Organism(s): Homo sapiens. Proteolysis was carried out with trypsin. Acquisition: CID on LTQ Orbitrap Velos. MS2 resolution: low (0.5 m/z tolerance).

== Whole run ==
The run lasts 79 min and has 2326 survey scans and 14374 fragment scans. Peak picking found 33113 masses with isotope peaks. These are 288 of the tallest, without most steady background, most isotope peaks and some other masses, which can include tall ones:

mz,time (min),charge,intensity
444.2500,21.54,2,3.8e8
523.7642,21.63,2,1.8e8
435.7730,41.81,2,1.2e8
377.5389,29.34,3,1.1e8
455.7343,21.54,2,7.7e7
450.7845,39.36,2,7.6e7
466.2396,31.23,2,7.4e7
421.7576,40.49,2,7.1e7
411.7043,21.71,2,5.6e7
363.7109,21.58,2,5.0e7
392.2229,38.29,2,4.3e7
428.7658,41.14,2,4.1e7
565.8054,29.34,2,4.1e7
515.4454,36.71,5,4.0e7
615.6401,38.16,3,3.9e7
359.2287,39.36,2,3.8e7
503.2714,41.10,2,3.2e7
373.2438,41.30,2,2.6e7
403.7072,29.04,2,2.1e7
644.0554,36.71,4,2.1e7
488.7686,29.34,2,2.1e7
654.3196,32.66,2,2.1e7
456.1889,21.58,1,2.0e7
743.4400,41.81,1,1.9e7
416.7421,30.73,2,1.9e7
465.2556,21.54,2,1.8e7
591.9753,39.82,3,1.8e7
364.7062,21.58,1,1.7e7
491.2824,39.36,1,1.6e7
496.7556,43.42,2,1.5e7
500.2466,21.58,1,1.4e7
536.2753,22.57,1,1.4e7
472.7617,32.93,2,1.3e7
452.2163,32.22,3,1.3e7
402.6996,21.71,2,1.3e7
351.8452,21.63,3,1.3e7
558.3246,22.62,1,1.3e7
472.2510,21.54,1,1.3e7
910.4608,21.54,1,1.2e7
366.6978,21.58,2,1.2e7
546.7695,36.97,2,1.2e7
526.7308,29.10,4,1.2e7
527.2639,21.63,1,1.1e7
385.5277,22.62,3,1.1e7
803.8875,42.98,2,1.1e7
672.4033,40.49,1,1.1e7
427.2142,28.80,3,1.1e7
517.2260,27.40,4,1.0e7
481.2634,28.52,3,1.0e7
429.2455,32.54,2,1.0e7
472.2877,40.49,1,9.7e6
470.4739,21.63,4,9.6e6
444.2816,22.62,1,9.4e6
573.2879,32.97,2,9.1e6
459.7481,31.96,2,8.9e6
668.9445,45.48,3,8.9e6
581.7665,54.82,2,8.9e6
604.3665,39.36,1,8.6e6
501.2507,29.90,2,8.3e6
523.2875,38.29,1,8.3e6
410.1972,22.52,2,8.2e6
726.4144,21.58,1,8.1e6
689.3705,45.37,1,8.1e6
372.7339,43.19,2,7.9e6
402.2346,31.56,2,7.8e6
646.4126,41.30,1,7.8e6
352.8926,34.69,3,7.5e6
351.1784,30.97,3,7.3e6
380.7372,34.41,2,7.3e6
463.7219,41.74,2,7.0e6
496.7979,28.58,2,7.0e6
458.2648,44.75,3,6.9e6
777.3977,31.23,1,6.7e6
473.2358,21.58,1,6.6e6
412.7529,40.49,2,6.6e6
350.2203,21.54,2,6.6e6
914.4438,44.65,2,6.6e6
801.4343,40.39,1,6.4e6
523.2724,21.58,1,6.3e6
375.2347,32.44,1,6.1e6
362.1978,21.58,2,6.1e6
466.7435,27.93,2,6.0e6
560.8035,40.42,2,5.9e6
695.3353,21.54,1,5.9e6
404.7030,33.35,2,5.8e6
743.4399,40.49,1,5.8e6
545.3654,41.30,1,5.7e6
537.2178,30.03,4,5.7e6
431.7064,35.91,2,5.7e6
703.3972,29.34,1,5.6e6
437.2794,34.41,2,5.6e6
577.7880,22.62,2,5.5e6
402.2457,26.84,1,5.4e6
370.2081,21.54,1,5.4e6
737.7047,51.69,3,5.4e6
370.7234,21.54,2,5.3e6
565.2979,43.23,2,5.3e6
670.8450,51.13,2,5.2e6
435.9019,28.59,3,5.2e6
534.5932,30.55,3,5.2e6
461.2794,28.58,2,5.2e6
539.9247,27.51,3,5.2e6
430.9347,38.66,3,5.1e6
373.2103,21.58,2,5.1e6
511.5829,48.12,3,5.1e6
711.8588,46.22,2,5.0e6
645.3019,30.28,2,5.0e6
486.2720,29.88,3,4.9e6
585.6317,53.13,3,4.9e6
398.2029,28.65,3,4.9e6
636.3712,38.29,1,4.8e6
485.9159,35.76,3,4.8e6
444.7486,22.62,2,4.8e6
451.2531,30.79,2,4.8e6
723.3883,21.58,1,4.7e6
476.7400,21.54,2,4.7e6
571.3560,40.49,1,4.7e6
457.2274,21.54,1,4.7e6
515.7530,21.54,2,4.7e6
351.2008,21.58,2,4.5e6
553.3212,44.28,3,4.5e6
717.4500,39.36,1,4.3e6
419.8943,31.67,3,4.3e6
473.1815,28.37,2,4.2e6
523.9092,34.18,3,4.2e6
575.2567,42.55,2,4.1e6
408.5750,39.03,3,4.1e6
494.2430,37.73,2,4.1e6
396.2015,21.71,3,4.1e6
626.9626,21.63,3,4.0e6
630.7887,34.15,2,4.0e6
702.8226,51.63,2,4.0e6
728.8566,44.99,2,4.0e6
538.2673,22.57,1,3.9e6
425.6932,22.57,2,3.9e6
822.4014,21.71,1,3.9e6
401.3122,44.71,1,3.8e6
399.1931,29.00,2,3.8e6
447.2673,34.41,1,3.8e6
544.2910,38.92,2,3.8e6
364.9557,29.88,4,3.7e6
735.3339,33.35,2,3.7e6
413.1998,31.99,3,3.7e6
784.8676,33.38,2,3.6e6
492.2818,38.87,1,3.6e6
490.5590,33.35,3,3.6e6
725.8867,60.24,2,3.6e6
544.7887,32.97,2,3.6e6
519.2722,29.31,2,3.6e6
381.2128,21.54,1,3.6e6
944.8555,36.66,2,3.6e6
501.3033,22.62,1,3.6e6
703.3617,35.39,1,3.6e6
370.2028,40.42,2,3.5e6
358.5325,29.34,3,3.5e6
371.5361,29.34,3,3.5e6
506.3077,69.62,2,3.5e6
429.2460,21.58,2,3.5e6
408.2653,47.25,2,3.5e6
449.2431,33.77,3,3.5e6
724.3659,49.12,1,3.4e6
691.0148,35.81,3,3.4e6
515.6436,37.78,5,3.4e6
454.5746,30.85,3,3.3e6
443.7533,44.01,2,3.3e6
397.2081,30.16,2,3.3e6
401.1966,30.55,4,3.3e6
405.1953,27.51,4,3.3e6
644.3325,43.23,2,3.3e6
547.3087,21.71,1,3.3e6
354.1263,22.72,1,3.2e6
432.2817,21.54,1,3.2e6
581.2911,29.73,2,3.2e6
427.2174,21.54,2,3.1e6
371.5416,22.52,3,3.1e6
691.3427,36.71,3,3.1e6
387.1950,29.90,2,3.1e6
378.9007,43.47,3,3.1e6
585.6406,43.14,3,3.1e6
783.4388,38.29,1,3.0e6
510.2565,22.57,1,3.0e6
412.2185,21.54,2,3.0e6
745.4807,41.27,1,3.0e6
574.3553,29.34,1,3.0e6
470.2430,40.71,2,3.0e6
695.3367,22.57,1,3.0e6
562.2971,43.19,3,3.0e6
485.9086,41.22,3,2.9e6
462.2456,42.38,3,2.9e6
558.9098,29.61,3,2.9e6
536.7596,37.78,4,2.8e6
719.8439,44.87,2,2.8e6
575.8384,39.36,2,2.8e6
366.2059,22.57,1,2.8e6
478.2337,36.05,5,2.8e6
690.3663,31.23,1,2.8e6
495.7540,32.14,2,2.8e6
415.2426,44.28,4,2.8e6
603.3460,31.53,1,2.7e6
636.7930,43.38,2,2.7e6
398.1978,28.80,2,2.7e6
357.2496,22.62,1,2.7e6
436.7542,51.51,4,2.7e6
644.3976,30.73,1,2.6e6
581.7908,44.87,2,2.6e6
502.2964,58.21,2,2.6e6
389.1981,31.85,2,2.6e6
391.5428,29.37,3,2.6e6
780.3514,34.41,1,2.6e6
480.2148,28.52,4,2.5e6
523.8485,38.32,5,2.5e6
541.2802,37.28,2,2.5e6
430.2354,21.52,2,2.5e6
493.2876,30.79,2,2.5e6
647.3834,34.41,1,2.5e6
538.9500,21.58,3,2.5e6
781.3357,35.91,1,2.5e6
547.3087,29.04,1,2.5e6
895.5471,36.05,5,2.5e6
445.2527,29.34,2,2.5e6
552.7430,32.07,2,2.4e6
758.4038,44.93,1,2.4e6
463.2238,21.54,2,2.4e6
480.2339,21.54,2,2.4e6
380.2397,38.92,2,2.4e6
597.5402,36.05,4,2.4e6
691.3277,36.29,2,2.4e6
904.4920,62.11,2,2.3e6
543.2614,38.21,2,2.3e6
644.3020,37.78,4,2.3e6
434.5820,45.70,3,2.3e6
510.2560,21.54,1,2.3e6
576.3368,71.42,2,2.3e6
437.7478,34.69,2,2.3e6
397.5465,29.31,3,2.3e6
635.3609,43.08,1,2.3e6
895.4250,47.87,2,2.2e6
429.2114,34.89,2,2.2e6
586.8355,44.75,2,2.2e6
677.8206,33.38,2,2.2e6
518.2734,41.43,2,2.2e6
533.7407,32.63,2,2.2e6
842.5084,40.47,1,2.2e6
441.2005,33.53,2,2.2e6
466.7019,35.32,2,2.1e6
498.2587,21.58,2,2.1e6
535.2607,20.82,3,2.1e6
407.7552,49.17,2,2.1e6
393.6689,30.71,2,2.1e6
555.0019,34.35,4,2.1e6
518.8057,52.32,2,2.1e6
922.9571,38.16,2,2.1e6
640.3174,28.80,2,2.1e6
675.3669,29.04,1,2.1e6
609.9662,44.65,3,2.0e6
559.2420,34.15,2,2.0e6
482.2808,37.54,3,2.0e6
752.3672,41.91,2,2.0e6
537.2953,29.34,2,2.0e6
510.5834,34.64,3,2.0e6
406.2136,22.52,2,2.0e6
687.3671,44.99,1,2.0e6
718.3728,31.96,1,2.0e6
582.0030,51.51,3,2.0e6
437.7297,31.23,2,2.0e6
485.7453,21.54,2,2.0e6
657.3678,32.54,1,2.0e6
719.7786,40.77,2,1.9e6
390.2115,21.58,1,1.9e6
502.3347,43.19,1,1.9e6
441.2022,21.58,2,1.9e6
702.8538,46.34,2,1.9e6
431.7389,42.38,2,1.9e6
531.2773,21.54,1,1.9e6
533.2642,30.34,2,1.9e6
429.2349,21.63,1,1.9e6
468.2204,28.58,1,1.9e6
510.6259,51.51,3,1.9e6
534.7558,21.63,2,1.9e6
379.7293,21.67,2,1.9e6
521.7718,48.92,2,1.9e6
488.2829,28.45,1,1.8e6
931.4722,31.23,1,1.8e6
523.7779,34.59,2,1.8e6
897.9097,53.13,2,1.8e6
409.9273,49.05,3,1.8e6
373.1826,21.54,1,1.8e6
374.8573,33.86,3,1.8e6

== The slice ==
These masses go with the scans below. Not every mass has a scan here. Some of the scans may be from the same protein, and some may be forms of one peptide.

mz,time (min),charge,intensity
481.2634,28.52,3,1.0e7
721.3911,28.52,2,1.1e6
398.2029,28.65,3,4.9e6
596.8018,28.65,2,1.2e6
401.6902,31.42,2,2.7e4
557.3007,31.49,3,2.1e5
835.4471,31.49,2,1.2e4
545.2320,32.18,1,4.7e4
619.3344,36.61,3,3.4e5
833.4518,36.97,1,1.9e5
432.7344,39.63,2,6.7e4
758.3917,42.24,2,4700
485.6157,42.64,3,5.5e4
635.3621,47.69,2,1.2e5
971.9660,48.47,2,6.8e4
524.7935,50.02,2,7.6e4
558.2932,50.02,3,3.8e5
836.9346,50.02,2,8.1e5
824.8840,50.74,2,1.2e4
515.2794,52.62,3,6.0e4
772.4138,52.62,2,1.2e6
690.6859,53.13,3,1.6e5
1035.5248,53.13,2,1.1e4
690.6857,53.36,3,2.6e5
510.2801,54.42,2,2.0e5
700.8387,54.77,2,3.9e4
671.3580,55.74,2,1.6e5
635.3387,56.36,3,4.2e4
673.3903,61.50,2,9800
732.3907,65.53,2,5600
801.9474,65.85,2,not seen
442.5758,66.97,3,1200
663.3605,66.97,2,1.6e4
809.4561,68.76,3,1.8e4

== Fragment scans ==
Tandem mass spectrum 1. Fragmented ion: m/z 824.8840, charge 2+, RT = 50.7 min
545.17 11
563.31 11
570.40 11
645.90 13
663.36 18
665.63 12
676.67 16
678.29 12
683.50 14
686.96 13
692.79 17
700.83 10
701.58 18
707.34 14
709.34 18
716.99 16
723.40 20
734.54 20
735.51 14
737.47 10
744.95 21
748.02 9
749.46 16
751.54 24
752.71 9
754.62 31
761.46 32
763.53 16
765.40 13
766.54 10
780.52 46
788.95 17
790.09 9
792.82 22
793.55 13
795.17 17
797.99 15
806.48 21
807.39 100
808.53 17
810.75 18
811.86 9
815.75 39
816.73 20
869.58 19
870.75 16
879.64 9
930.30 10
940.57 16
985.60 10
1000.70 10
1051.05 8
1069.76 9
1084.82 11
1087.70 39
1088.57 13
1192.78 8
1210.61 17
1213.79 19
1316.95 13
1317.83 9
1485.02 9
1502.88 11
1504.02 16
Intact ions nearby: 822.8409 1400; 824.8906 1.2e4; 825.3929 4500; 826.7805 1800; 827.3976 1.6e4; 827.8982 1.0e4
Fragment ions:
b6: 683.50
y6: 709.34
b7: 754.62
y7: 780.52
precursor-H2O 2+: 815.75
b8: 869.58
b9: 940.57
b10-H2O: 1069.76
b10: 1087.70
b10 M+1: 1088.57
y11: 1210.61
b14: 1502.88
Best hit: LVILDEADAM[Oxidation]TQDAQ (0.99)
Protein: Replication factor C subunit 5 (RFC5, P40937)

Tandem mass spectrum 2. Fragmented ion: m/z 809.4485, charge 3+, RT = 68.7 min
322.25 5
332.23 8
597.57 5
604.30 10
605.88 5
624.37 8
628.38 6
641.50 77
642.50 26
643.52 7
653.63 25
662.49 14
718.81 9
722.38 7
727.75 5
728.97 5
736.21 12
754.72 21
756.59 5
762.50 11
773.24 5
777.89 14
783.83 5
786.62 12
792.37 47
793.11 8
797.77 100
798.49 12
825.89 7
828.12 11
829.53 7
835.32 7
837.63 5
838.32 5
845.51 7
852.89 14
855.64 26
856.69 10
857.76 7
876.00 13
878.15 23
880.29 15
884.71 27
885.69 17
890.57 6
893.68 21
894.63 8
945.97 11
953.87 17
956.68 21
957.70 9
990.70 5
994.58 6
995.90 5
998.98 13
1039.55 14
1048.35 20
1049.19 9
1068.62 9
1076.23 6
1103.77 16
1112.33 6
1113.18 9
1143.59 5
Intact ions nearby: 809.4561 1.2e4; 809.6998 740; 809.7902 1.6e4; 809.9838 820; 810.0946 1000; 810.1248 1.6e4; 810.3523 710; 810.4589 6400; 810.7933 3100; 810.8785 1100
Fragment ions:
y3: 332.23
b11 2+: 605.88
y6-NH3: 624.37
b5: 628.38
y6: 641.50
y6 M+1: 642.50
b12-H2O 2+: 653.63
b12 2+: 662.49
b13 2+: 736.21
y7: 754.72
b14 2+: 786.62
y15-H2O 2+: 793.11
b15-H2O 2+: 828.12
y8: 855.64
y8 M+1: 856.69
b16-H2O 2+: 884.71
b16 2+: 893.68
y9: 956.68
y9 M+1: 957.70
b9: 994.58
b18 2+: 998.98
b19 2+: 1048.35
y20-H2O 2+: 1076.23
y10: 1103.77
b20 2+: 1112.33
Best hit: QEIEKPVAVSELFTTLPIVQGK (0.99)
Protein: Ribonuclease P protein subunit p30 (RPP30, P78346)

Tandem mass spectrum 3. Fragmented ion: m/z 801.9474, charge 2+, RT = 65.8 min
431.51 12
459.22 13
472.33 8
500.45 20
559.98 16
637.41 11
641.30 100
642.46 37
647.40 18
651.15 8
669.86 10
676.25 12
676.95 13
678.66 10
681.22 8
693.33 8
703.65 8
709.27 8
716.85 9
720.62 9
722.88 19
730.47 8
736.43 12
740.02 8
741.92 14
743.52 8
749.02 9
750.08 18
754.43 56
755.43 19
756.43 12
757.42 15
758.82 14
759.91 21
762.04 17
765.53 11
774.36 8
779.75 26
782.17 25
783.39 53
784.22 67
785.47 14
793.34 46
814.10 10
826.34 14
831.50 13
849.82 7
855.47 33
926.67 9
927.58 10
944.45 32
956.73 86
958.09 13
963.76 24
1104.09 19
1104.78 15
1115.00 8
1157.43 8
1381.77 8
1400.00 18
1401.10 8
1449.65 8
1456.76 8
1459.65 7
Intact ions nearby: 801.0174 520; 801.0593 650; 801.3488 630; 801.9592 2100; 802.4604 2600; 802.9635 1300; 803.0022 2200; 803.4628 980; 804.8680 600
Against scan 2, the neutral mass is about 823.44 Da lighter. Recurring here: that scan's y6, y7, y8 and y9.
Fragment ions:
y4: 431.51
a5: 472.33
b5: 500.45
y6: 641.30
y6 M+1: 642.46
b6: 647.40
b7-H2O: 730.47
y7: 754.43
y7 M+1: 755.43
precursor-H2O 2+: 793.34
b8-H2O: 831.50
b8: 849.82
y8: 855.47
y9: 956.73
b13-H2O: 1381.77
b13: 1400.00
b13 M+1: 1401.10
b14: 1456.76
Best hit: AVSELFTTLPIVQGK (0.99)
Protein: Ribonuclease P protein subunit p30 (RPP30, P78346)

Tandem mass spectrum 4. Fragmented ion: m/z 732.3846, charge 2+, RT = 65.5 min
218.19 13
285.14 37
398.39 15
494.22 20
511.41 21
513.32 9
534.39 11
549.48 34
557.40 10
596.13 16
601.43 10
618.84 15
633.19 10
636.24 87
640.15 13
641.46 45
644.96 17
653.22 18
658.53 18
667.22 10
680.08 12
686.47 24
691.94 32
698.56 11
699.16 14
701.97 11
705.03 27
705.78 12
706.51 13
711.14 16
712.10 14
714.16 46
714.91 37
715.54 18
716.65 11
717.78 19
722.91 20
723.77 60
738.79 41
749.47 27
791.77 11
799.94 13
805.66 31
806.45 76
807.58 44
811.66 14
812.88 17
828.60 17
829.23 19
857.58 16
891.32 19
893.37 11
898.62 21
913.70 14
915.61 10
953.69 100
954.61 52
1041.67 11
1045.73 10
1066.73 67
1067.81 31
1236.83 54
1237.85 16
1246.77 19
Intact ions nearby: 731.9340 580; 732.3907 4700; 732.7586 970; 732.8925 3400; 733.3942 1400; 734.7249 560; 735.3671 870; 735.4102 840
Fragment ions:
y2: 218.19
b3: 285.14
b4: 398.39
b5: 511.41
y5: 549.48
y12 2+: 618.84
y6: 636.24
b6-NH3: 641.46
b6: 658.53
b7-NH3: 698.56
b7: 715.54
precursor-H2O 2+: 723.77
y7: 749.47
y8: 806.45
y8 M+1: 807.58
b8-NH3: 811.66
b8: 828.60
b9-NH3: 898.62
b9: 915.61
y9: 953.69
y9 M+1: 954.61
y10: 1066.73
y10 M+1: 1067.81
y12: 1236.83
y12 M+1: 1237.85
b12: 1246.77
Best hit: NLGLLFGLSESDAK (0.99)
Protein: Ribonuclease P protein subunit p30 (RPP30, P78346)

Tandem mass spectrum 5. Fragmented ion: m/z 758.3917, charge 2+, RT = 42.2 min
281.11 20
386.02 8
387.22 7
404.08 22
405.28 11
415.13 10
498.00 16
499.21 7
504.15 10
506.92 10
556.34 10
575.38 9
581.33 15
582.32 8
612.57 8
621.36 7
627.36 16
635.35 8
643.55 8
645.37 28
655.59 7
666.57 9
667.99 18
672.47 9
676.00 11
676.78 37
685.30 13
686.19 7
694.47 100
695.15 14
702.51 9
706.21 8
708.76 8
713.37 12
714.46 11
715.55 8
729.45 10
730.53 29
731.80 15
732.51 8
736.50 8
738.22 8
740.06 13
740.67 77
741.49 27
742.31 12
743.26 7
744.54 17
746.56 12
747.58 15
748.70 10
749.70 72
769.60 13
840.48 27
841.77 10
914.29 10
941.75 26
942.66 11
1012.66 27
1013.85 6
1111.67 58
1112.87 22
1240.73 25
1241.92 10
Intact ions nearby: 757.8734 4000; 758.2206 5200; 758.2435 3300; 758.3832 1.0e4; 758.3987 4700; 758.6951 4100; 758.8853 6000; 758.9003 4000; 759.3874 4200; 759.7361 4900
Fragment ions:
y4: 504.15
y5: 575.38
y6: 676.78
y7-H2O: 729.45
y7-NH3: 730.53
y7: 747.58
precursor-H2O 2+: 749.70
b7: 769.60
b8: 840.48
b9: 941.75
b9 M+1: 942.66
b10: 1012.66
b10 M+1: 1013.85
b11: 1111.67
b11 M+1: 1112.87
b12: 1240.73
b12 M+1: 1241.92
Best hit: VEALREAATAVEQE (0.99)
Protein: BAG family molecular chaperone regulator 2 (BAG2, O95816)

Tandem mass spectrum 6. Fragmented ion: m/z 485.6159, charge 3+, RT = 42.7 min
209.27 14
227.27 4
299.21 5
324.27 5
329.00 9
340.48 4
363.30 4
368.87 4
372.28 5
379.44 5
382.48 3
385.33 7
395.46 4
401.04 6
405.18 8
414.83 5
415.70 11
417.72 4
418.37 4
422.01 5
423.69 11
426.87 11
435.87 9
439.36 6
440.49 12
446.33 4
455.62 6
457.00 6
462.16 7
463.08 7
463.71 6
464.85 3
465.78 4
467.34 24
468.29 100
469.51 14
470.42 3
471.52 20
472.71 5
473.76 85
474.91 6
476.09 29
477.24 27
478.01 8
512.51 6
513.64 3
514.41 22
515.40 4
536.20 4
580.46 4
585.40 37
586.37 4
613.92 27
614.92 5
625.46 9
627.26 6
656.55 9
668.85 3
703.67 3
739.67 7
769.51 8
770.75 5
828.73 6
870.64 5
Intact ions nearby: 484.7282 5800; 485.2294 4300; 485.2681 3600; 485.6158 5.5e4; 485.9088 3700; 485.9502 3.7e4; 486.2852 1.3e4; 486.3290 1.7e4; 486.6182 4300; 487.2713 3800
Fragment ions:
y6 2+: 329.00
y7 2+: 372.28
y3: 385.33
y8 2+: 415.70
b9-H2O 2+: 426.87
b9 2+: 435.87
b10 2+: 471.52
b5: 512.51
y4: 514.41
y4 M+1: 515.40
y5: 585.40
y5 M+1: 586.37
b12 2+: 613.92
b6: 625.46
y6: 656.55
b9: 870.64
Best hit: GKNVIISSAAERPL (0.99)
Protein: Ribonuclease P protein subunit p30 (RPP30, P78346)

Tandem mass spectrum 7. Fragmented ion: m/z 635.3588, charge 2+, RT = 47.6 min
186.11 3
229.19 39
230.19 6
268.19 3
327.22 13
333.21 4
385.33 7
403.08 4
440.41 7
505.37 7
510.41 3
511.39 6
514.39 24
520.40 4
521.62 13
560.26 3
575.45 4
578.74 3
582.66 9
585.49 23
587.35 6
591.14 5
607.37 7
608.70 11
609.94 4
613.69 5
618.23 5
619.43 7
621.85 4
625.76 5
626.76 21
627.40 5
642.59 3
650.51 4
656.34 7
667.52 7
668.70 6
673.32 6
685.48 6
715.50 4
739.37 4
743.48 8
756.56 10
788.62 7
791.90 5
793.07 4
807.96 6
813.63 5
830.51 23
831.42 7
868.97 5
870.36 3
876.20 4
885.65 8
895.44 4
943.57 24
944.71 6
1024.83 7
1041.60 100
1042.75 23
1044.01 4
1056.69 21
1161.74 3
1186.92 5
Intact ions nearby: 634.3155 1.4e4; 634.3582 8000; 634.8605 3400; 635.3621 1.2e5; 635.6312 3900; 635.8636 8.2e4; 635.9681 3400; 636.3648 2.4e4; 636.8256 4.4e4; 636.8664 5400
Compared with scan 6, the neutral mass is about 185.12 Da lighter. Recurring here: that scan's y3, y4 and y5. Shifted by that mass, divided by the ion's charge: scan 6's b5 to 327.22 (b3 here), b6 to 440.41 (b4 here), b9 to 685.48 (b7 here), b12 2+ to 521.62 (b10 2+ here).
Fragment ions:
a2: 186.11
y2: 229.19
b3: 327.22
y3: 385.33
b4: 440.41
b5-NH3: 510.41
y4: 514.39
b10 2+: 521.62
y5: 585.49
precursor-H2O 2+: 626.76
b7-H2O: 667.52
b7: 685.48
b8-NH3: 739.37
y7: 743.48
b8: 756.56
y8: 830.51
y8 M+1: 831.42
b9: 885.65
y9: 943.57
y9 M+1: 944.71
b10: 1041.60
b10 M+1: 1042.75
y10: 1056.69
Best hit: NVIISSAAERPL (0.99)
Protein: Ribonuclease P protein subunit p30 (RPP30, P78346)

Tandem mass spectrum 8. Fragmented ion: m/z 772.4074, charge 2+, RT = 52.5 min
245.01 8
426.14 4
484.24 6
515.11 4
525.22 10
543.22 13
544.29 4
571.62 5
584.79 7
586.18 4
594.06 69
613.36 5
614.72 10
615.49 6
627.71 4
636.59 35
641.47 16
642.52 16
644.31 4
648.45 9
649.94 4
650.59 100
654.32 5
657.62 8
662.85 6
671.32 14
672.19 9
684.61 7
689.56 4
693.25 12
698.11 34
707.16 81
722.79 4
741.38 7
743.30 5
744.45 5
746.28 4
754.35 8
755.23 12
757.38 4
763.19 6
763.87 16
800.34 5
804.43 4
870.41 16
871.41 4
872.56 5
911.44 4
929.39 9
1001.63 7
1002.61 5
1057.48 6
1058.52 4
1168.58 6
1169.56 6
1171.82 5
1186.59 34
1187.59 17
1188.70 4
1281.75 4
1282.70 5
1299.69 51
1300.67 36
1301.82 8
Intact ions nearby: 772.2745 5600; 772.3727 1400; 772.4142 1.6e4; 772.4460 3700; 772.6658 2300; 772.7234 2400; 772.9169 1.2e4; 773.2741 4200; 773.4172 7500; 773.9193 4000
Fragment ions:
y2: 245.01
b5-H2O: 426.14
b6-H2O: 525.22
b6: 543.22
b6 M+1: 544.29
b11 2+: 594.06
y11 2+: 636.59
b12-H2O 2+: 641.47
a7: 644.31
b12 2+: 650.59
b7-H2O: 654.32
b13 2+: 707.16
y6: 744.45
b8: 800.34
y7: 872.56
b9-H2O: 911.44
b9: 929.39
y8: 1001.63
y8 M+1: 1002.61
b10: 1057.48
b10 M+1: 1058.52
b11-H2O: 1168.58
y10: 1171.82
b11: 1186.59
b11 M+1: 1187.59
b12-H2O: 1281.75
b12-NH3: 1282.70
b12: 1299.69
b12 M+1: 1300.67
Best hit: EAATAVEQEKEILL (0.99)
Protein: BAG family molecular chaperone regulator 2 (BAG2, O95816)

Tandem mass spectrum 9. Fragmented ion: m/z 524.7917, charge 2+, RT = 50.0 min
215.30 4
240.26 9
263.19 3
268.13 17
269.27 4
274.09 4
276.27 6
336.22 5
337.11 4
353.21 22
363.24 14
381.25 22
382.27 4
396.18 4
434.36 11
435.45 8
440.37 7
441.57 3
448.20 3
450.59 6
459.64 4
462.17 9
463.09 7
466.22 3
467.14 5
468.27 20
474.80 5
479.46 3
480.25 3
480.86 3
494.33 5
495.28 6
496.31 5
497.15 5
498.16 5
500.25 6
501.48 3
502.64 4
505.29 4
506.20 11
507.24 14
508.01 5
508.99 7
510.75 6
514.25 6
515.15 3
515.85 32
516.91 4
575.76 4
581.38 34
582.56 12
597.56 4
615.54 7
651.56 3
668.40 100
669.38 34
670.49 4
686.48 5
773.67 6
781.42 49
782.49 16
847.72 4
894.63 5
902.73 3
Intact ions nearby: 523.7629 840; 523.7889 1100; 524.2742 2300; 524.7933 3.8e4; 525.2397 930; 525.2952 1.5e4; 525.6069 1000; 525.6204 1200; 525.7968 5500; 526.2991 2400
Fragment ions:
a3: 240.26
b3: 268.13
y2: 276.27
a4: 353.21
y3: 363.24
b4: 381.25
b4 M+1: 382.27
y4: 434.36
b5: 468.27
precursor-H2O 2+: 515.85
y5: 581.38
y5 M+1: 582.56
b6: 615.54
y6: 668.40
y6 M+1: 669.38
b7: 686.48
y7: 781.42
y7 M+1: 782.49
y8: 894.63
Best hit: GPILSFASTR (0.99)
Protein: Replication factor C subunit 5 (RFC5, P40937)

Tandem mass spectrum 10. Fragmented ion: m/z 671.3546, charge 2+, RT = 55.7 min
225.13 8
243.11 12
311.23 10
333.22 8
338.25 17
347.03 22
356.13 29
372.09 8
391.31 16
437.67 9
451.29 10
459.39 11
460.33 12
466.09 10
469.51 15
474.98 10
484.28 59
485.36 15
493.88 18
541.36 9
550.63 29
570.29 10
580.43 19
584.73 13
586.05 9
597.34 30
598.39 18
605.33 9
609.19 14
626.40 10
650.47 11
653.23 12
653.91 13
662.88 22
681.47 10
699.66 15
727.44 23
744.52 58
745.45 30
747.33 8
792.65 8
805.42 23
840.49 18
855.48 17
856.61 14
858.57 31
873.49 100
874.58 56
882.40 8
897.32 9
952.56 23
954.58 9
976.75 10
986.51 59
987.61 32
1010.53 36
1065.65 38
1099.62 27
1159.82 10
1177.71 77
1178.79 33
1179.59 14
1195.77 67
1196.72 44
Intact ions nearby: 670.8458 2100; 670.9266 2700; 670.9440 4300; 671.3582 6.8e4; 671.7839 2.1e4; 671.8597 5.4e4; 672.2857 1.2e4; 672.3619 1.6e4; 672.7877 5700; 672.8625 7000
Fragment ions:
b2-H2O: 225.13
b2: 243.11
b3-H2O: 338.25
b3: 356.13
b4-H2O: 451.29
y4: 484.28
y4 M+1: 485.36
y8 2+: 493.88
y9 2+: 550.63
b5-H2O or y5-NH3: 580.43
y5: 597.34
b6-H2O: 727.44
y6: 744.52
b7-H2O: 840.49
y7-H2O: 855.48
b7: 858.57
y7: 873.49
y7 M+1: 874.58
y8: 986.51
y8 M+1: 987.61
y9: 1099.62
b10-H2O: 1177.71
b10-H2O M+1: 1178.79
b10: 1195.77
b10 M+1: 1196.72
Best hit: EILLEM[Oxidation]IHSIQ (0.99)
Protein: BAG family molecular chaperone regulator 2 (BAG2, O95816)

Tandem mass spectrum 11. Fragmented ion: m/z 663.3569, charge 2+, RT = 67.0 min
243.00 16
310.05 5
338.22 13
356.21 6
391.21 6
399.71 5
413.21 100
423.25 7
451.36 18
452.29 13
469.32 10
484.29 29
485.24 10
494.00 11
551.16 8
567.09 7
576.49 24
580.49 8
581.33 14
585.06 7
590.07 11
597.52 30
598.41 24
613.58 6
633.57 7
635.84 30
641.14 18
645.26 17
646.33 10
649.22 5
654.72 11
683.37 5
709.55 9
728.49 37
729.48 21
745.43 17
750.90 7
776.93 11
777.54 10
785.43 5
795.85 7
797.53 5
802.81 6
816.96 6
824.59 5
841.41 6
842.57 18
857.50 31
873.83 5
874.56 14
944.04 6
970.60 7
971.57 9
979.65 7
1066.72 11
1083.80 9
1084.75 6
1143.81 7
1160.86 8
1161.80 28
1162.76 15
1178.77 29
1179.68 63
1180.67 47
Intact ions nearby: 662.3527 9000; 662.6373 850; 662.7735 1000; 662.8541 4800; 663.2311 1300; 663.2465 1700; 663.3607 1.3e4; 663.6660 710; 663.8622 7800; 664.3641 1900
Against scan 10, the neutral mass is about 16.00 Da lighter. Shared peaks include scan 10's b3, y4 and y5. Moved by the same mass: that scan's b7 to 842.57, b10 to 1179.68, y6 to 728.49, y7 to 857.50, y8 to 970.60.
Fragment ions:
b3-H2O: 338.22
b3: 356.21
b4-H2O: 451.36
b4: 469.32
y4: 484.29
y4 M+1: 485.24
b5-H2O: 580.49
y5: 597.52
precursor-H2O 2+: 654.72
y6: 728.49
b6: 729.48
b7-H2O: 824.59
b7: 842.57
y7: 857.50
y8: 970.60
b8: 979.65
b9: 1066.72
y9: 1083.80
y9 M+1: 1084.75
b10-H2O: 1161.80
b10-H2O M+1: 1162.76
y10-H2O: 1178.77
b10: 1179.68
b10 M+1: 1180.67
Best hit: EILLEMIHSIQ (0.99)
Protein: BAG family molecular chaperone regulator 2 (BAG2, O95816)

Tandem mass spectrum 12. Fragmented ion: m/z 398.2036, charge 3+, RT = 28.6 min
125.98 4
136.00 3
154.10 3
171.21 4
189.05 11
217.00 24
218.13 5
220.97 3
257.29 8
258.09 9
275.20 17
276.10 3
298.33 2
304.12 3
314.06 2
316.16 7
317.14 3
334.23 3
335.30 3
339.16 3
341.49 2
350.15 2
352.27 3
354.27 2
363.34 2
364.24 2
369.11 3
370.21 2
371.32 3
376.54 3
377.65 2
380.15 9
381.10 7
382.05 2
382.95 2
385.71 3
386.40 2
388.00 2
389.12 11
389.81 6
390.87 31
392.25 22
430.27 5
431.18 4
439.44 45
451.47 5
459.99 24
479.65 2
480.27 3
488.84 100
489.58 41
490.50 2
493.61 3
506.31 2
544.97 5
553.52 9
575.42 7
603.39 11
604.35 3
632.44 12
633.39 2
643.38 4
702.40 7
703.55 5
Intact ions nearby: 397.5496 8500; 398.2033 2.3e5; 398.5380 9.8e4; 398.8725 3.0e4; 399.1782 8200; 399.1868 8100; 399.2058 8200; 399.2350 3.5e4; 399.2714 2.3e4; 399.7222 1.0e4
Fragment ions:
a2: 189.05
b2: 217.00
y2-NH3: 258.09
y2: 275.20
b3: 316.16
y7 2+: 390.87
precursor-H2O 3+: 392.25
y8 2+: 439.44
b9 2+: 459.99
y9 2+: 488.84
y4: 489.58
y4 M+1: 490.50
y10 2+: 553.52
y6: 643.38
Best hit: SEVPHGPVDQK (0.99)
Protein: BAG family molecular chaperone regulator 2 (BAG2, O95816)

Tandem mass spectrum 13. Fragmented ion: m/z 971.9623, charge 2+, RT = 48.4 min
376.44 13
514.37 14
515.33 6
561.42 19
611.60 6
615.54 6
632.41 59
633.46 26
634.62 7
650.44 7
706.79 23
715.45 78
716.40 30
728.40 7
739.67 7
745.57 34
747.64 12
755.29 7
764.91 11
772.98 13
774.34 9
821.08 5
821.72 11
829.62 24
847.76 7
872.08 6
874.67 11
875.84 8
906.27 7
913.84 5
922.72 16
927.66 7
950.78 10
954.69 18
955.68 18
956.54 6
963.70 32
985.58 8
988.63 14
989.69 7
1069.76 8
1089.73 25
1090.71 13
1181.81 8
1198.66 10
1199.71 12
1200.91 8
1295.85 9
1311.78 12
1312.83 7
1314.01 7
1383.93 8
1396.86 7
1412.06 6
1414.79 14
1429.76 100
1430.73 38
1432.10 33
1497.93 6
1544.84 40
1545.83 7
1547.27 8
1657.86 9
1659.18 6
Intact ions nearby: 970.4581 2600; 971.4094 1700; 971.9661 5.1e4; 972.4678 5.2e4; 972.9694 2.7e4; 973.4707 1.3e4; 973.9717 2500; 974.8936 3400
Fragment ions:
y3: 376.44
b4: 514.37
b4 M+1: 515.33
y5: 561.42
b5: 611.60
y6-NH3: 615.54
y6: 632.41
y6 M+1: 633.46
y13 2+: 715.45
y7: 745.57
y14 2+: 772.98
y15 2+: 829.62
y8: 874.67
y16 2+: 922.72
a8: 927.66
y9: 988.63
y9 M+1: 989.69
b9: 1069.76
y10: 1089.73
y10 M+1: 1090.71
b10: 1198.66
b11: 1311.78
b11 M+1: 1312.83
y13: 1429.76
y13 M+1: 1430.73
y14: 1544.84
y14 M+1: 1545.83
y15: 1657.86
Best hit: VWLDPNETNEIANANSR (0.99)
Protein: Large ribosomal subunit protein eL19 (RPL19, P84098)

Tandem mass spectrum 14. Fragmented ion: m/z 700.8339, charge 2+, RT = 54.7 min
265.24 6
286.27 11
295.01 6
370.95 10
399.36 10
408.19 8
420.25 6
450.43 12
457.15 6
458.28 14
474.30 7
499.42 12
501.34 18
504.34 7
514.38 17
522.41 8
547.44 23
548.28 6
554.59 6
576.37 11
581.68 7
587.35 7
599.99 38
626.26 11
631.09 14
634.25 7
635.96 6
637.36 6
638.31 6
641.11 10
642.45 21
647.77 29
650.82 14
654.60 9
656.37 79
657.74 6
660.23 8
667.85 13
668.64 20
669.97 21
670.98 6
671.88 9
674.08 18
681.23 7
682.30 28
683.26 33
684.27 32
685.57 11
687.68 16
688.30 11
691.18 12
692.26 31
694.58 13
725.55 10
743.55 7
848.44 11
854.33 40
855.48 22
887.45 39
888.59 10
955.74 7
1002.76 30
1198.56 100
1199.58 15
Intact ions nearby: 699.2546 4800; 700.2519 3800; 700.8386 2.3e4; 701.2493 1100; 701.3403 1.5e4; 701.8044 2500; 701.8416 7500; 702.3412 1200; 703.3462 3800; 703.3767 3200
Against scan 13, the neutral mass is about 542.26 Da lighter. The peaks in common include scan 13's b4 and b10. Moved by the same mass: that scan's y10 to 547.44 (y5 here), y13 to 887.45 (y8 here), y14 to 1002.76 (y9 here).
Fragment ions:
b2: 286.27
b3: 399.36
b4: 514.38
y5: 547.44
y5 M+1: 548.28
precursor-H2O 2+: 692.26
b6: 725.55
b7: 854.33
b7 M+1: 855.48
y8: 887.45
y8 M+1: 888.59
b8: 955.74
y9: 1002.76
b10: 1198.56
b10 M+1: 1199.58
Best hit: VWLDPNETNEIA (0.99)
Protein: Large ribosomal subunit protein eL19 (RPL19, P84098)

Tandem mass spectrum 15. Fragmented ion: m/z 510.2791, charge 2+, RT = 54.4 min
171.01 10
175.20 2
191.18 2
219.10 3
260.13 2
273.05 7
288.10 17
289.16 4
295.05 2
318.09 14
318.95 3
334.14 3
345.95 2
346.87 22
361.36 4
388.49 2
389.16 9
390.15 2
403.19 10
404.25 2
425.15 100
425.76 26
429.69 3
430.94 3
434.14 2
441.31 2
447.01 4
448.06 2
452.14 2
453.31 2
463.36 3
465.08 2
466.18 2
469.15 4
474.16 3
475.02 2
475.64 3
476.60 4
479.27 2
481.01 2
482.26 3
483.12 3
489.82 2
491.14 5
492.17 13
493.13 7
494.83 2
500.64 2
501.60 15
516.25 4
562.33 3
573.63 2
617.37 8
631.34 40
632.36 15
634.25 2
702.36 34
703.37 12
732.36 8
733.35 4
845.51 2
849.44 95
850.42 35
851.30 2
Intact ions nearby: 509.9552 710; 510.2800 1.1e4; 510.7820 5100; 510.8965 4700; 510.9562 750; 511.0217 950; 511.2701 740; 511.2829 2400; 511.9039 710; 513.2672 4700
Fragment ions:
b2: 171.01
y2: 288.10
b3: 318.09
b4: 389.16
b4 M+1: 390.15
y3: 403.19
y3 M+1: 404.25
y7 2+: 425.15
y4: 516.25
b6: 617.37
y5: 631.34
y5 M+1: 632.36
y6: 702.36
y6 M+1: 703.37
b7: 732.36
b7 M+1: 733.35
y7: 849.44
y7 M+1: 850.42
Best hit: AVFADLDLR (0.99)
Protein: Ribonuclease P protein subunit p30 (RPP30, P78346)

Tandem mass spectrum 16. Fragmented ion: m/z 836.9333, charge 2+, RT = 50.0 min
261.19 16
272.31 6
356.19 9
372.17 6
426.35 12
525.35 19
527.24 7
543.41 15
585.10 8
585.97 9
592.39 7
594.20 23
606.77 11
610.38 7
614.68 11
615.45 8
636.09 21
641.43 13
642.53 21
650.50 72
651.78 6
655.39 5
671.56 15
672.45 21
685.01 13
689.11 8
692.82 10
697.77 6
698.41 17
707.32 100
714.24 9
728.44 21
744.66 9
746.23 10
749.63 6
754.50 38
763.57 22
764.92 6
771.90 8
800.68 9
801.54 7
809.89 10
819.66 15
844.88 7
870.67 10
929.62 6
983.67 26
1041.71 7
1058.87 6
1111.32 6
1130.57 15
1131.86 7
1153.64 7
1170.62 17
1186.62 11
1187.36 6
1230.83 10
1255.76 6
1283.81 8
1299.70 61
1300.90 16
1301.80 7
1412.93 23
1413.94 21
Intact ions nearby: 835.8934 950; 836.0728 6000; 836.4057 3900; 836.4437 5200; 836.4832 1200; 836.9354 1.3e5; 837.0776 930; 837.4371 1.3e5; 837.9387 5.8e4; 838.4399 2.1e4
Against scan 8, this peptide measures about 129.05 Da heavier. Shared peaks include that scan's b6, b8, b9, b11, b12, b12 2+ and b13 2+. Moved by the same mass: that scan's y8 to 1130.57 (y9 here).
Fragment ions:
y2: 261.19
b3: 272.31
b5-H2O: 426.35
b6-H2O: 525.35
b6: 543.41
b12 2+: 650.50
b7-NH3: 655.39
b7: 672.45
b13 2+: 707.32
y6: 744.66
b14-H2O 2+: 754.50
b14 2+ or y14-H2O 2+: 763.57
b8: 800.68
b9: 929.62
y8-H2O: 983.67
y9: 1130.57
b11: 1186.62
y11-NH3: 1283.81
b12: 1299.70
b13: 1412.93
b13 M+1: 1413.94
Best hit: EAATAVEQEKEILLE (0.99)
Protein: BAG family molecular chaperone regulator 2 (BAG2, O95816)

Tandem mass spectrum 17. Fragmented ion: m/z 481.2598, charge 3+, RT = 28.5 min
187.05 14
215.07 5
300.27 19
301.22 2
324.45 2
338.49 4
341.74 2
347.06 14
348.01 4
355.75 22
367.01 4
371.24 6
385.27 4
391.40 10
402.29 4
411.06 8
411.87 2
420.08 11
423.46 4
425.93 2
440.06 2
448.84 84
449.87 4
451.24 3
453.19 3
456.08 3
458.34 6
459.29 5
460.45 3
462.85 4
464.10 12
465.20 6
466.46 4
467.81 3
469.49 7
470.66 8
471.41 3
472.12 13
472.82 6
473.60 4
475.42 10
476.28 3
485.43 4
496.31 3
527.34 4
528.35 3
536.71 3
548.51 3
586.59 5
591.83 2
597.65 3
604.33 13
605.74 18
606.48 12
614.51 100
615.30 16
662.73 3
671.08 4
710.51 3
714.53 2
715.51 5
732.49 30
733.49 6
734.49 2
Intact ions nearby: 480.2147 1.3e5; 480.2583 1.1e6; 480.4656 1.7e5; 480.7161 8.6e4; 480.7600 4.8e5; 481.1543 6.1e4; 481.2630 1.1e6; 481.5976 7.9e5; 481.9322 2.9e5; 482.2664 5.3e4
Fragment ions:
a2: 187.05
b2: 215.07
y3 or b6-H2O 2+: 347.06
b6 2+: 355.75
b3: 371.24
b7 2+: 420.08
b4: 485.43
y5: 604.33
y10 2+: 614.51
b6: 710.51
y6: 732.49
y6 M+1: 733.49
Best hit: TIRNPQQQESLK (0.99)
Protein: BAG family molecular chaperone regulator 2 (BAG2, O95816)

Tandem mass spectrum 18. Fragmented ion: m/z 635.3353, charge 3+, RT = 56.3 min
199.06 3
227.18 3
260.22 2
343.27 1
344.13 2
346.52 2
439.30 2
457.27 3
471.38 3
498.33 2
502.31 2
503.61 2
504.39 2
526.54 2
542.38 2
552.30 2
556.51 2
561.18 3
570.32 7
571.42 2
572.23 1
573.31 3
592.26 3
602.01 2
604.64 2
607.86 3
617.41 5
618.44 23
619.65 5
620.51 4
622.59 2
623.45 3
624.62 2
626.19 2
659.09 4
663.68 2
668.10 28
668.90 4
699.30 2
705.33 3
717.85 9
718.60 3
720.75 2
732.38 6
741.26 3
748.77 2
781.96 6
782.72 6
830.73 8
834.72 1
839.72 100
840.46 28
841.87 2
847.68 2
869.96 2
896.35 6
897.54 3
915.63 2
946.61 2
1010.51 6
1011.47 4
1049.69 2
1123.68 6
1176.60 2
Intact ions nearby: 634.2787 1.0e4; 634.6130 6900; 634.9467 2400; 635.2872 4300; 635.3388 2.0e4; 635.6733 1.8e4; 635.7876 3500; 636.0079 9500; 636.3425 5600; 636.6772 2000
Fragment ions:
b2: 227.18
b4: 471.38
y5: 502.31
b5: 570.32
b5 M+1: 571.42
y6: 617.41
y11 2+: 618.44
y12 2+: 668.10
y13 2+: 717.85
y7: 732.38
y14 2+: 781.96
y15 2+: 839.72
Best hit: IIDEVVN[Deamidated]KFLDDLGNAK (0.90)
Protein: BAG family molecular chaperone regulator 2 (BAG2, O95816)

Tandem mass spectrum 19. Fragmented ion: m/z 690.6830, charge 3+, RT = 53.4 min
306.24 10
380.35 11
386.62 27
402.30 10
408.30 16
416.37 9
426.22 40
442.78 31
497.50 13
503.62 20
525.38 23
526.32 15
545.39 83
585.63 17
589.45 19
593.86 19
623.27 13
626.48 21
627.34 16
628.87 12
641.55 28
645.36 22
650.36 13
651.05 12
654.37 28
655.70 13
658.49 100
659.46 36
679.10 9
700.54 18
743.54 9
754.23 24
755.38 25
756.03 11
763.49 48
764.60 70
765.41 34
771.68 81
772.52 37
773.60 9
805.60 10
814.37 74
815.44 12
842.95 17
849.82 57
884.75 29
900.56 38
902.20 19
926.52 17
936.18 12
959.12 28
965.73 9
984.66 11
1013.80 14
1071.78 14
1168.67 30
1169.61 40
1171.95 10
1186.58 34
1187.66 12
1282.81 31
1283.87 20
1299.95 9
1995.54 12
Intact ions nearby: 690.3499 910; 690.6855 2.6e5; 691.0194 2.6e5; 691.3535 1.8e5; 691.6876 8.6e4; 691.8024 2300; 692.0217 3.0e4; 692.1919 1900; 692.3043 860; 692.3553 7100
Relative to scan 16, the neutral mass is about 397.18 Da heavier. Recurring here: that scan's b11, b12 and b12 2+. Moved by the same mass: scan 16's y2 to 658.49 (y5 here).
Fragment ions:
y6 2+: 386.62
y3: 416.37
b5-H2O: 426.22
y7 2+: 442.78
b6-H2O: 525.38
y4: 545.39
b11 2+: 593.86
b12-H2O 2+: 641.55
b12 2+: 650.36
b7-H2O: 654.37
y5: 658.49
y5 M+1: 659.46
b14 2+: 763.49
y12 2+: 764.60
y6: 771.68
y6 M+1: 772.52
y13 2+: 814.37
y14 2+: 849.82
y7: 884.75
y8: 1013.80
b11-H2O: 1168.67
b11: 1186.58
b11 M+1: 1187.66
b12: 1299.95
Best hit: EAATAVEQEKEILLEM[Oxidation]IH (0.98)
Protein: BAG family molecular chaperone regulator 2 (BAG2, O95816)

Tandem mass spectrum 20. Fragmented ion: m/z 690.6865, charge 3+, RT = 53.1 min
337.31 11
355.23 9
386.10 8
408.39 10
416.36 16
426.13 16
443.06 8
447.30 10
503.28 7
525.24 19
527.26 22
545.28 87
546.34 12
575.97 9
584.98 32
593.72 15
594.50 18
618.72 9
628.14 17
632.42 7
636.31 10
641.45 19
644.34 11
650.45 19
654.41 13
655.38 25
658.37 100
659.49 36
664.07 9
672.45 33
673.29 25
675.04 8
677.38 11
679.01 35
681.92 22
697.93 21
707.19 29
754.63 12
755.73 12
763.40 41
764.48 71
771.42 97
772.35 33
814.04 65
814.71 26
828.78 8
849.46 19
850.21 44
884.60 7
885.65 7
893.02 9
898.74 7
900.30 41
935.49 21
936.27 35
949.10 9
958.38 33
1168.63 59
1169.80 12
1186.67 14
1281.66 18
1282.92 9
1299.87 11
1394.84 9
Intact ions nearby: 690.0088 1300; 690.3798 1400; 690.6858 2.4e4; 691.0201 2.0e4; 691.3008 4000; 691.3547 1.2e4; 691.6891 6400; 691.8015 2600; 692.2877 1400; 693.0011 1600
Same precursor as scan 19 and at about the same time. Recurring here: that scan's y4, y5, y6, y7, y7 2+, y12 2+, y13 2+ and y14 2+.
Fragment ions:
b4-H2O: 355.23
y3: 416.36
y7 2+: 443.06
b6-H2O: 525.24
y4-H2O: 527.26
y4: 545.28
y4 M+1: 546.34
b11-H2O 2+: 584.98
b11 2+: 593.72
y10 2+: 636.31
a7: 644.34
b12 2+: 650.45
b7-H2O: 654.41
y5: 658.37
y5 M+1: 659.49
b7: 672.45
b13-H2O 2+: 697.93
b13 2+: 707.19
b14-H2O 2+: 754.63
b14 2+: 763.40
y12 2+: 764.48
y6: 771.42
y6 M+1: 772.35
y13 2+: 814.04
y14 2+: 849.46
y7: 884.60
y15 2+: 900.30
y16 2+: 935.49
b17-H2O 2+: 949.10
b17 2+: 958.38
b11: 1186.67
b12-H2O: 1281.66
b12: 1299.87
Best hit: EAATAVEQEKEILLEM[Oxidation]IH (0.98)
Protein: BAG family molecular chaperone regulator 2 (BAG2, O95816)

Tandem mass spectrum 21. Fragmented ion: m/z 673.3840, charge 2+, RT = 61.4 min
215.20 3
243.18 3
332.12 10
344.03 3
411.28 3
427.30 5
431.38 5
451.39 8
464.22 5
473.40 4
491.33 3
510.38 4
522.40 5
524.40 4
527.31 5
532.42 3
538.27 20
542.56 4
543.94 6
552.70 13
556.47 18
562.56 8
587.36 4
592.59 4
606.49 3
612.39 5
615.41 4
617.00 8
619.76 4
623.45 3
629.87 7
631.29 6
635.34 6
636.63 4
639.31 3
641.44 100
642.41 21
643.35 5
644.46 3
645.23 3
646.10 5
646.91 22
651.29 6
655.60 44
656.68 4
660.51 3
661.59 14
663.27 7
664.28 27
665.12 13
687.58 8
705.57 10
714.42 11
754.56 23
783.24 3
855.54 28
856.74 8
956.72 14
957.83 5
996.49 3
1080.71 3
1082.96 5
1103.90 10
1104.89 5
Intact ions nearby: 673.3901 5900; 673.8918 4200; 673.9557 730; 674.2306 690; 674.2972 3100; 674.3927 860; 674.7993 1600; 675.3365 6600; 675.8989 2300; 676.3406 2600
Compared with scan 3, this peptide measures about 257.13 Da lighter. Recurring here: scan 3's y4, y6, y7, y8 and y9. Shifted by that mass: that scan's b5 to 243.18 (b2 here).
Fragment ions:
a2: 215.20
b2: 243.18
y3: 332.12
y4: 431.38
b4-H2O: 473.40
b4: 491.33
y5-NH3: 527.31
y10 2+: 552.70
y6: 641.44
y6 M+1: 642.41
precursor-H2O 2+: 664.28
b6-H2O: 687.58
b6: 705.57
y7: 754.56
y8: 855.54
y8 M+1: 856.74
y9: 956.72
y9 M+1: 957.83
y10: 1103.90
y10 M+1: 1104.89
Best hit: ELFTTLPIVQGK (0.99)
Protein: Ribonuclease P protein subunit p30 (RPP30, P78346)

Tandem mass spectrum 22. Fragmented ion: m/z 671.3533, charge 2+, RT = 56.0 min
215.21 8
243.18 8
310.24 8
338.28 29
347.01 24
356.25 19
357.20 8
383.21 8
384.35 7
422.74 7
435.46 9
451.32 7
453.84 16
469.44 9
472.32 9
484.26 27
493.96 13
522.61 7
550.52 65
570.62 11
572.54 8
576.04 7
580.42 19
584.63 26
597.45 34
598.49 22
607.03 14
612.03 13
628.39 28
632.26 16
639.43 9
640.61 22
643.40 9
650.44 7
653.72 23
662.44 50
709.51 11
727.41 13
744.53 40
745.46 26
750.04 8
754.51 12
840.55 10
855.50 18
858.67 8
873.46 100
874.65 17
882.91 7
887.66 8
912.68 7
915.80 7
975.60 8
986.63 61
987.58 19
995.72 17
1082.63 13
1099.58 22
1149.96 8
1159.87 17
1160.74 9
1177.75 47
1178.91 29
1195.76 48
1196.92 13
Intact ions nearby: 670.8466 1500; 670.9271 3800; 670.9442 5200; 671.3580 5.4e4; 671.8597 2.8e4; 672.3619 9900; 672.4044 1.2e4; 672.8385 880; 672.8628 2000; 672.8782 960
The same precursor as scan 10 and at about the same time. Shared peaks include scan 10's y4, y5, y6, y7, y8, y8 2+, y9 and y9 2+.
Fragment ions:
a2: 215.21
b2: 243.18
b3-H2O: 338.28
b3: 356.25
b4-H2O: 451.32
b4: 469.44
y4: 484.26
y8 2+: 493.96
y9 2+: 550.52
b5-H2O or y5-NH3: 580.42
y5: 597.45
y10 2+: 607.03
precursor-H2O 2+: 662.44
b6-H2O or y6-NH3: 727.41
y6: 744.53
b7-H2O: 840.55
y7-H2O: 855.50
b7: 858.67
y7: 873.46
y7 M+1: 874.65
y8: 986.63
y8 M+1: 987.58
b8: 995.72
b9: 1082.63
y9: 1099.58
b10-H2O: 1177.75
b10-H2O M+1: 1178.91
b10: 1195.76
b10 M+1: 1196.92
Best hit: EILLEM[Oxidation]IHSIQ (0.99)
Protein: BAG family molecular chaperone regulator 2 (BAG2, O95816)

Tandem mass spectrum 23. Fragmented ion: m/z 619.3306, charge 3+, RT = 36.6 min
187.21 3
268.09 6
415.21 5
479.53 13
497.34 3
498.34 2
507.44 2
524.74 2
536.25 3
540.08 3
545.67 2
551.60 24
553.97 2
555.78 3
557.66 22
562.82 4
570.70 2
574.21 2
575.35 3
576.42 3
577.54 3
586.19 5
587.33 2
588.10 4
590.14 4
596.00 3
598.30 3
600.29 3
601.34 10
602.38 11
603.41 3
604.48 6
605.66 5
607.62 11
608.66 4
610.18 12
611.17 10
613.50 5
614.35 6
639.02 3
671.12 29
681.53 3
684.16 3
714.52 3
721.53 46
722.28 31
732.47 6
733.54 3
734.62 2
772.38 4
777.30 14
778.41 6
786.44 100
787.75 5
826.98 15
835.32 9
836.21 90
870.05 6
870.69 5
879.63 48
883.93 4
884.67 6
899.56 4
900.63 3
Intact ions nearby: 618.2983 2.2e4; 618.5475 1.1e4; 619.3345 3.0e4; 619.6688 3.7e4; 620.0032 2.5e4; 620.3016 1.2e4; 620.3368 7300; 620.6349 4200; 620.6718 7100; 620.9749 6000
Relative to scan 17, this peptide measures about 414.21 Da heavier. The peaks in common include that scan's y6 and y10 2+. Shifted by that mass, divided by the ion's charge: that scan's b4 to 899.56 (b8 here), b6 2+ to 562.82 (b10 2+ here).
Fragment ions:
b2: 187.21
b4: 415.21
y8 2+: 479.53
y9 2+: 536.25
y14 3+: 557.66
b10 2+: 562.82
a6: 601.34
y10 2+: 614.35
y11 2+: 671.12
y12 2+: 721.53
y6: 732.47
y6 M+1: 733.54
y13-H2O 2+ or y13-NH3 2+: 777.30
y14 2+: 835.32
b8: 899.56
b8 M+1: 900.63
Best hit: VSVETIRNPQQQESLK (0.99)
Protein: BAG family molecular chaperone regulator 2 (BAG2, O95816)

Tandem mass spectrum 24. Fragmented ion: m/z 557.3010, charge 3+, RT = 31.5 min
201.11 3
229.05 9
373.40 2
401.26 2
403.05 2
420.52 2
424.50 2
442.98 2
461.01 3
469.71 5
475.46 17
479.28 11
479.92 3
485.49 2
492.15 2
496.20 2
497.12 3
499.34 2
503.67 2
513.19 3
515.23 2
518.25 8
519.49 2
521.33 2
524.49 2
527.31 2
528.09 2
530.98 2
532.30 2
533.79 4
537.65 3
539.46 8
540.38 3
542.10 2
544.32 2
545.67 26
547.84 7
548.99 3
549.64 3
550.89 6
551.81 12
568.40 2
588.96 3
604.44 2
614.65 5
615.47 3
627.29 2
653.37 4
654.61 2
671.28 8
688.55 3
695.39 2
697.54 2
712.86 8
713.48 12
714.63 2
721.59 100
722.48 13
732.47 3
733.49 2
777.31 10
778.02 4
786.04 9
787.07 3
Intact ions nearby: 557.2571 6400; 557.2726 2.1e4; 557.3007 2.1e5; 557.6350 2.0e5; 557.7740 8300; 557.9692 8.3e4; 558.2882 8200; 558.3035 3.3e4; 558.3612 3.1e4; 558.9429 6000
Against scan 23, this peptide measures about 186.09 Da lighter. The peaks in common include scan 23's y6, y8 2+, y11 2+ and y12 2+. Moved by the same mass, divided by the ion's charge: that scan's b4 to 229.05 (b2 here), b8 to 713.48 (b6 here), b10 2+ to 469.71 (b8 2+ here).
Fragment ions:
a2: 201.11
b2: 229.05
b8 2+: 469.71
y12-H2O 3+: 475.46
y8 2+: 479.28
b9 2+: 533.79
y11 2+: 671.28
b6: 713.48
b6 M+1: 714.63
y12 2+: 721.59
y6: 732.47
y6 M+1: 733.49
y13-H2O 2+ or y13-NH3 2+: 777.31
y13 2+: 786.04
Best hit: VETIRNPQQQESLK (0.99)
Protein: BAG family molecular chaperone regulator 2 (BAG2, O95816)

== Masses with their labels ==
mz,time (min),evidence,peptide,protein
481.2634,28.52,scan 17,TIRNPQQQESLK,BAG2
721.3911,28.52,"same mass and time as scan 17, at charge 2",TIRNPQQQESLK,BAG2
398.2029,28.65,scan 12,SEVPHGPVDQK,BAG2
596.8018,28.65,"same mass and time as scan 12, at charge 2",SEVPHGPVDQK,BAG2
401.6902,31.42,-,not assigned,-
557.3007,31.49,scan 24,VETIRNPQQQESLK,BAG2
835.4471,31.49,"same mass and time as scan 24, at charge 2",VETIRNPQQQESLK,BAG2
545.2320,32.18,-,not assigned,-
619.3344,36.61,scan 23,VSVETIRNPQQQESLK,BAG2
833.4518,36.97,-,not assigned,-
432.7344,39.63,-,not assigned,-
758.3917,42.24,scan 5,VEALREAATAVEQE,BAG2
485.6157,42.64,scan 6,GKNVIISSAAERPL,RPP30
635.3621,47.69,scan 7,NVIISSAAERPL,RPP30
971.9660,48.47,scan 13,VWLDPNETNEIANANSR,RPL19
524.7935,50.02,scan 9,GPILSFASTR,RFC5
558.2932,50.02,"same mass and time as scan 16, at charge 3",EAATAVEQEKEILLE,BAG2
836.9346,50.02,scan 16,EAATAVEQEKEILLE,BAG2
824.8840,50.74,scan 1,LVILDEADAM[Oxidation]TQDAQ,RFC5
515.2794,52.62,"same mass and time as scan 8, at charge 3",EAATAVEQEKEILL,BAG2
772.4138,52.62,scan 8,EAATAVEQEKEILL,BAG2
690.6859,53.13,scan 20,EAATAVEQEKEILLEM[Oxidation]IH,BAG2
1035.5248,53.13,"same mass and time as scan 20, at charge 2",EAATAVEQEKEILLEM[Oxidation]IH,BAG2
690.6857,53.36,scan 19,EAATAVEQEKEILLEM[Oxidation]IH,BAG2
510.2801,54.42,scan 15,AVFADLDLR,RPP30
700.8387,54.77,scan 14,VWLDPNETNEIA,RPL19
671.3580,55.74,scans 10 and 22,EILLEM[Oxidation]IHSIQ,BAG2
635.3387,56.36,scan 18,IIDEVVN[Deamidated]KFLDDLGNAK,BAG2
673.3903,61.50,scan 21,ELFTTLPIVQGK,RPP30
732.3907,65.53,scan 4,NLGLLFGLSESDAK,RPP30
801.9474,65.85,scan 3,AVSELFTTLPIVQGK,RPP30
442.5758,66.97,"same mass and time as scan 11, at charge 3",EILLEMIHSIQ,BAG2
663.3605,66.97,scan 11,EILLEMIHSIQ,BAG2
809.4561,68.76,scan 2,QEIEKPVAVSELFTTLPIVQGK,RPP30

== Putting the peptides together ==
- Scans 1 and 9: 2 peptides of Replication factor C subunit 5 (RFC5, P40937). These scans cover residues 103-112 and 121-135 of its 340 residues.
- Scans 2, 3, 4, 6, 7, 15 and 21: 7 peptides of Ribonuclease P protein subunit p30 (RPP30, P78346). These scans cover residues 2-10, 46-67, 182-195 and 205-218 of its 268 residues.
- Scans 5, 8, 10, 11, 12, 16, 17, 18, 19, 20, 22, 23 and 24: 10 peptides of BAG family molecular chaperone regulator 2 (BAG2, O95816). These scans cover residues 39-64, 96-111, 116-132 and 144-154 of its 211 residues.
- Scans 13 and 14: 2 peptides of Large ribosomal subunit protein eL19 (RPL19, P84098). These scans cover residues 22-38 of its 196 residues.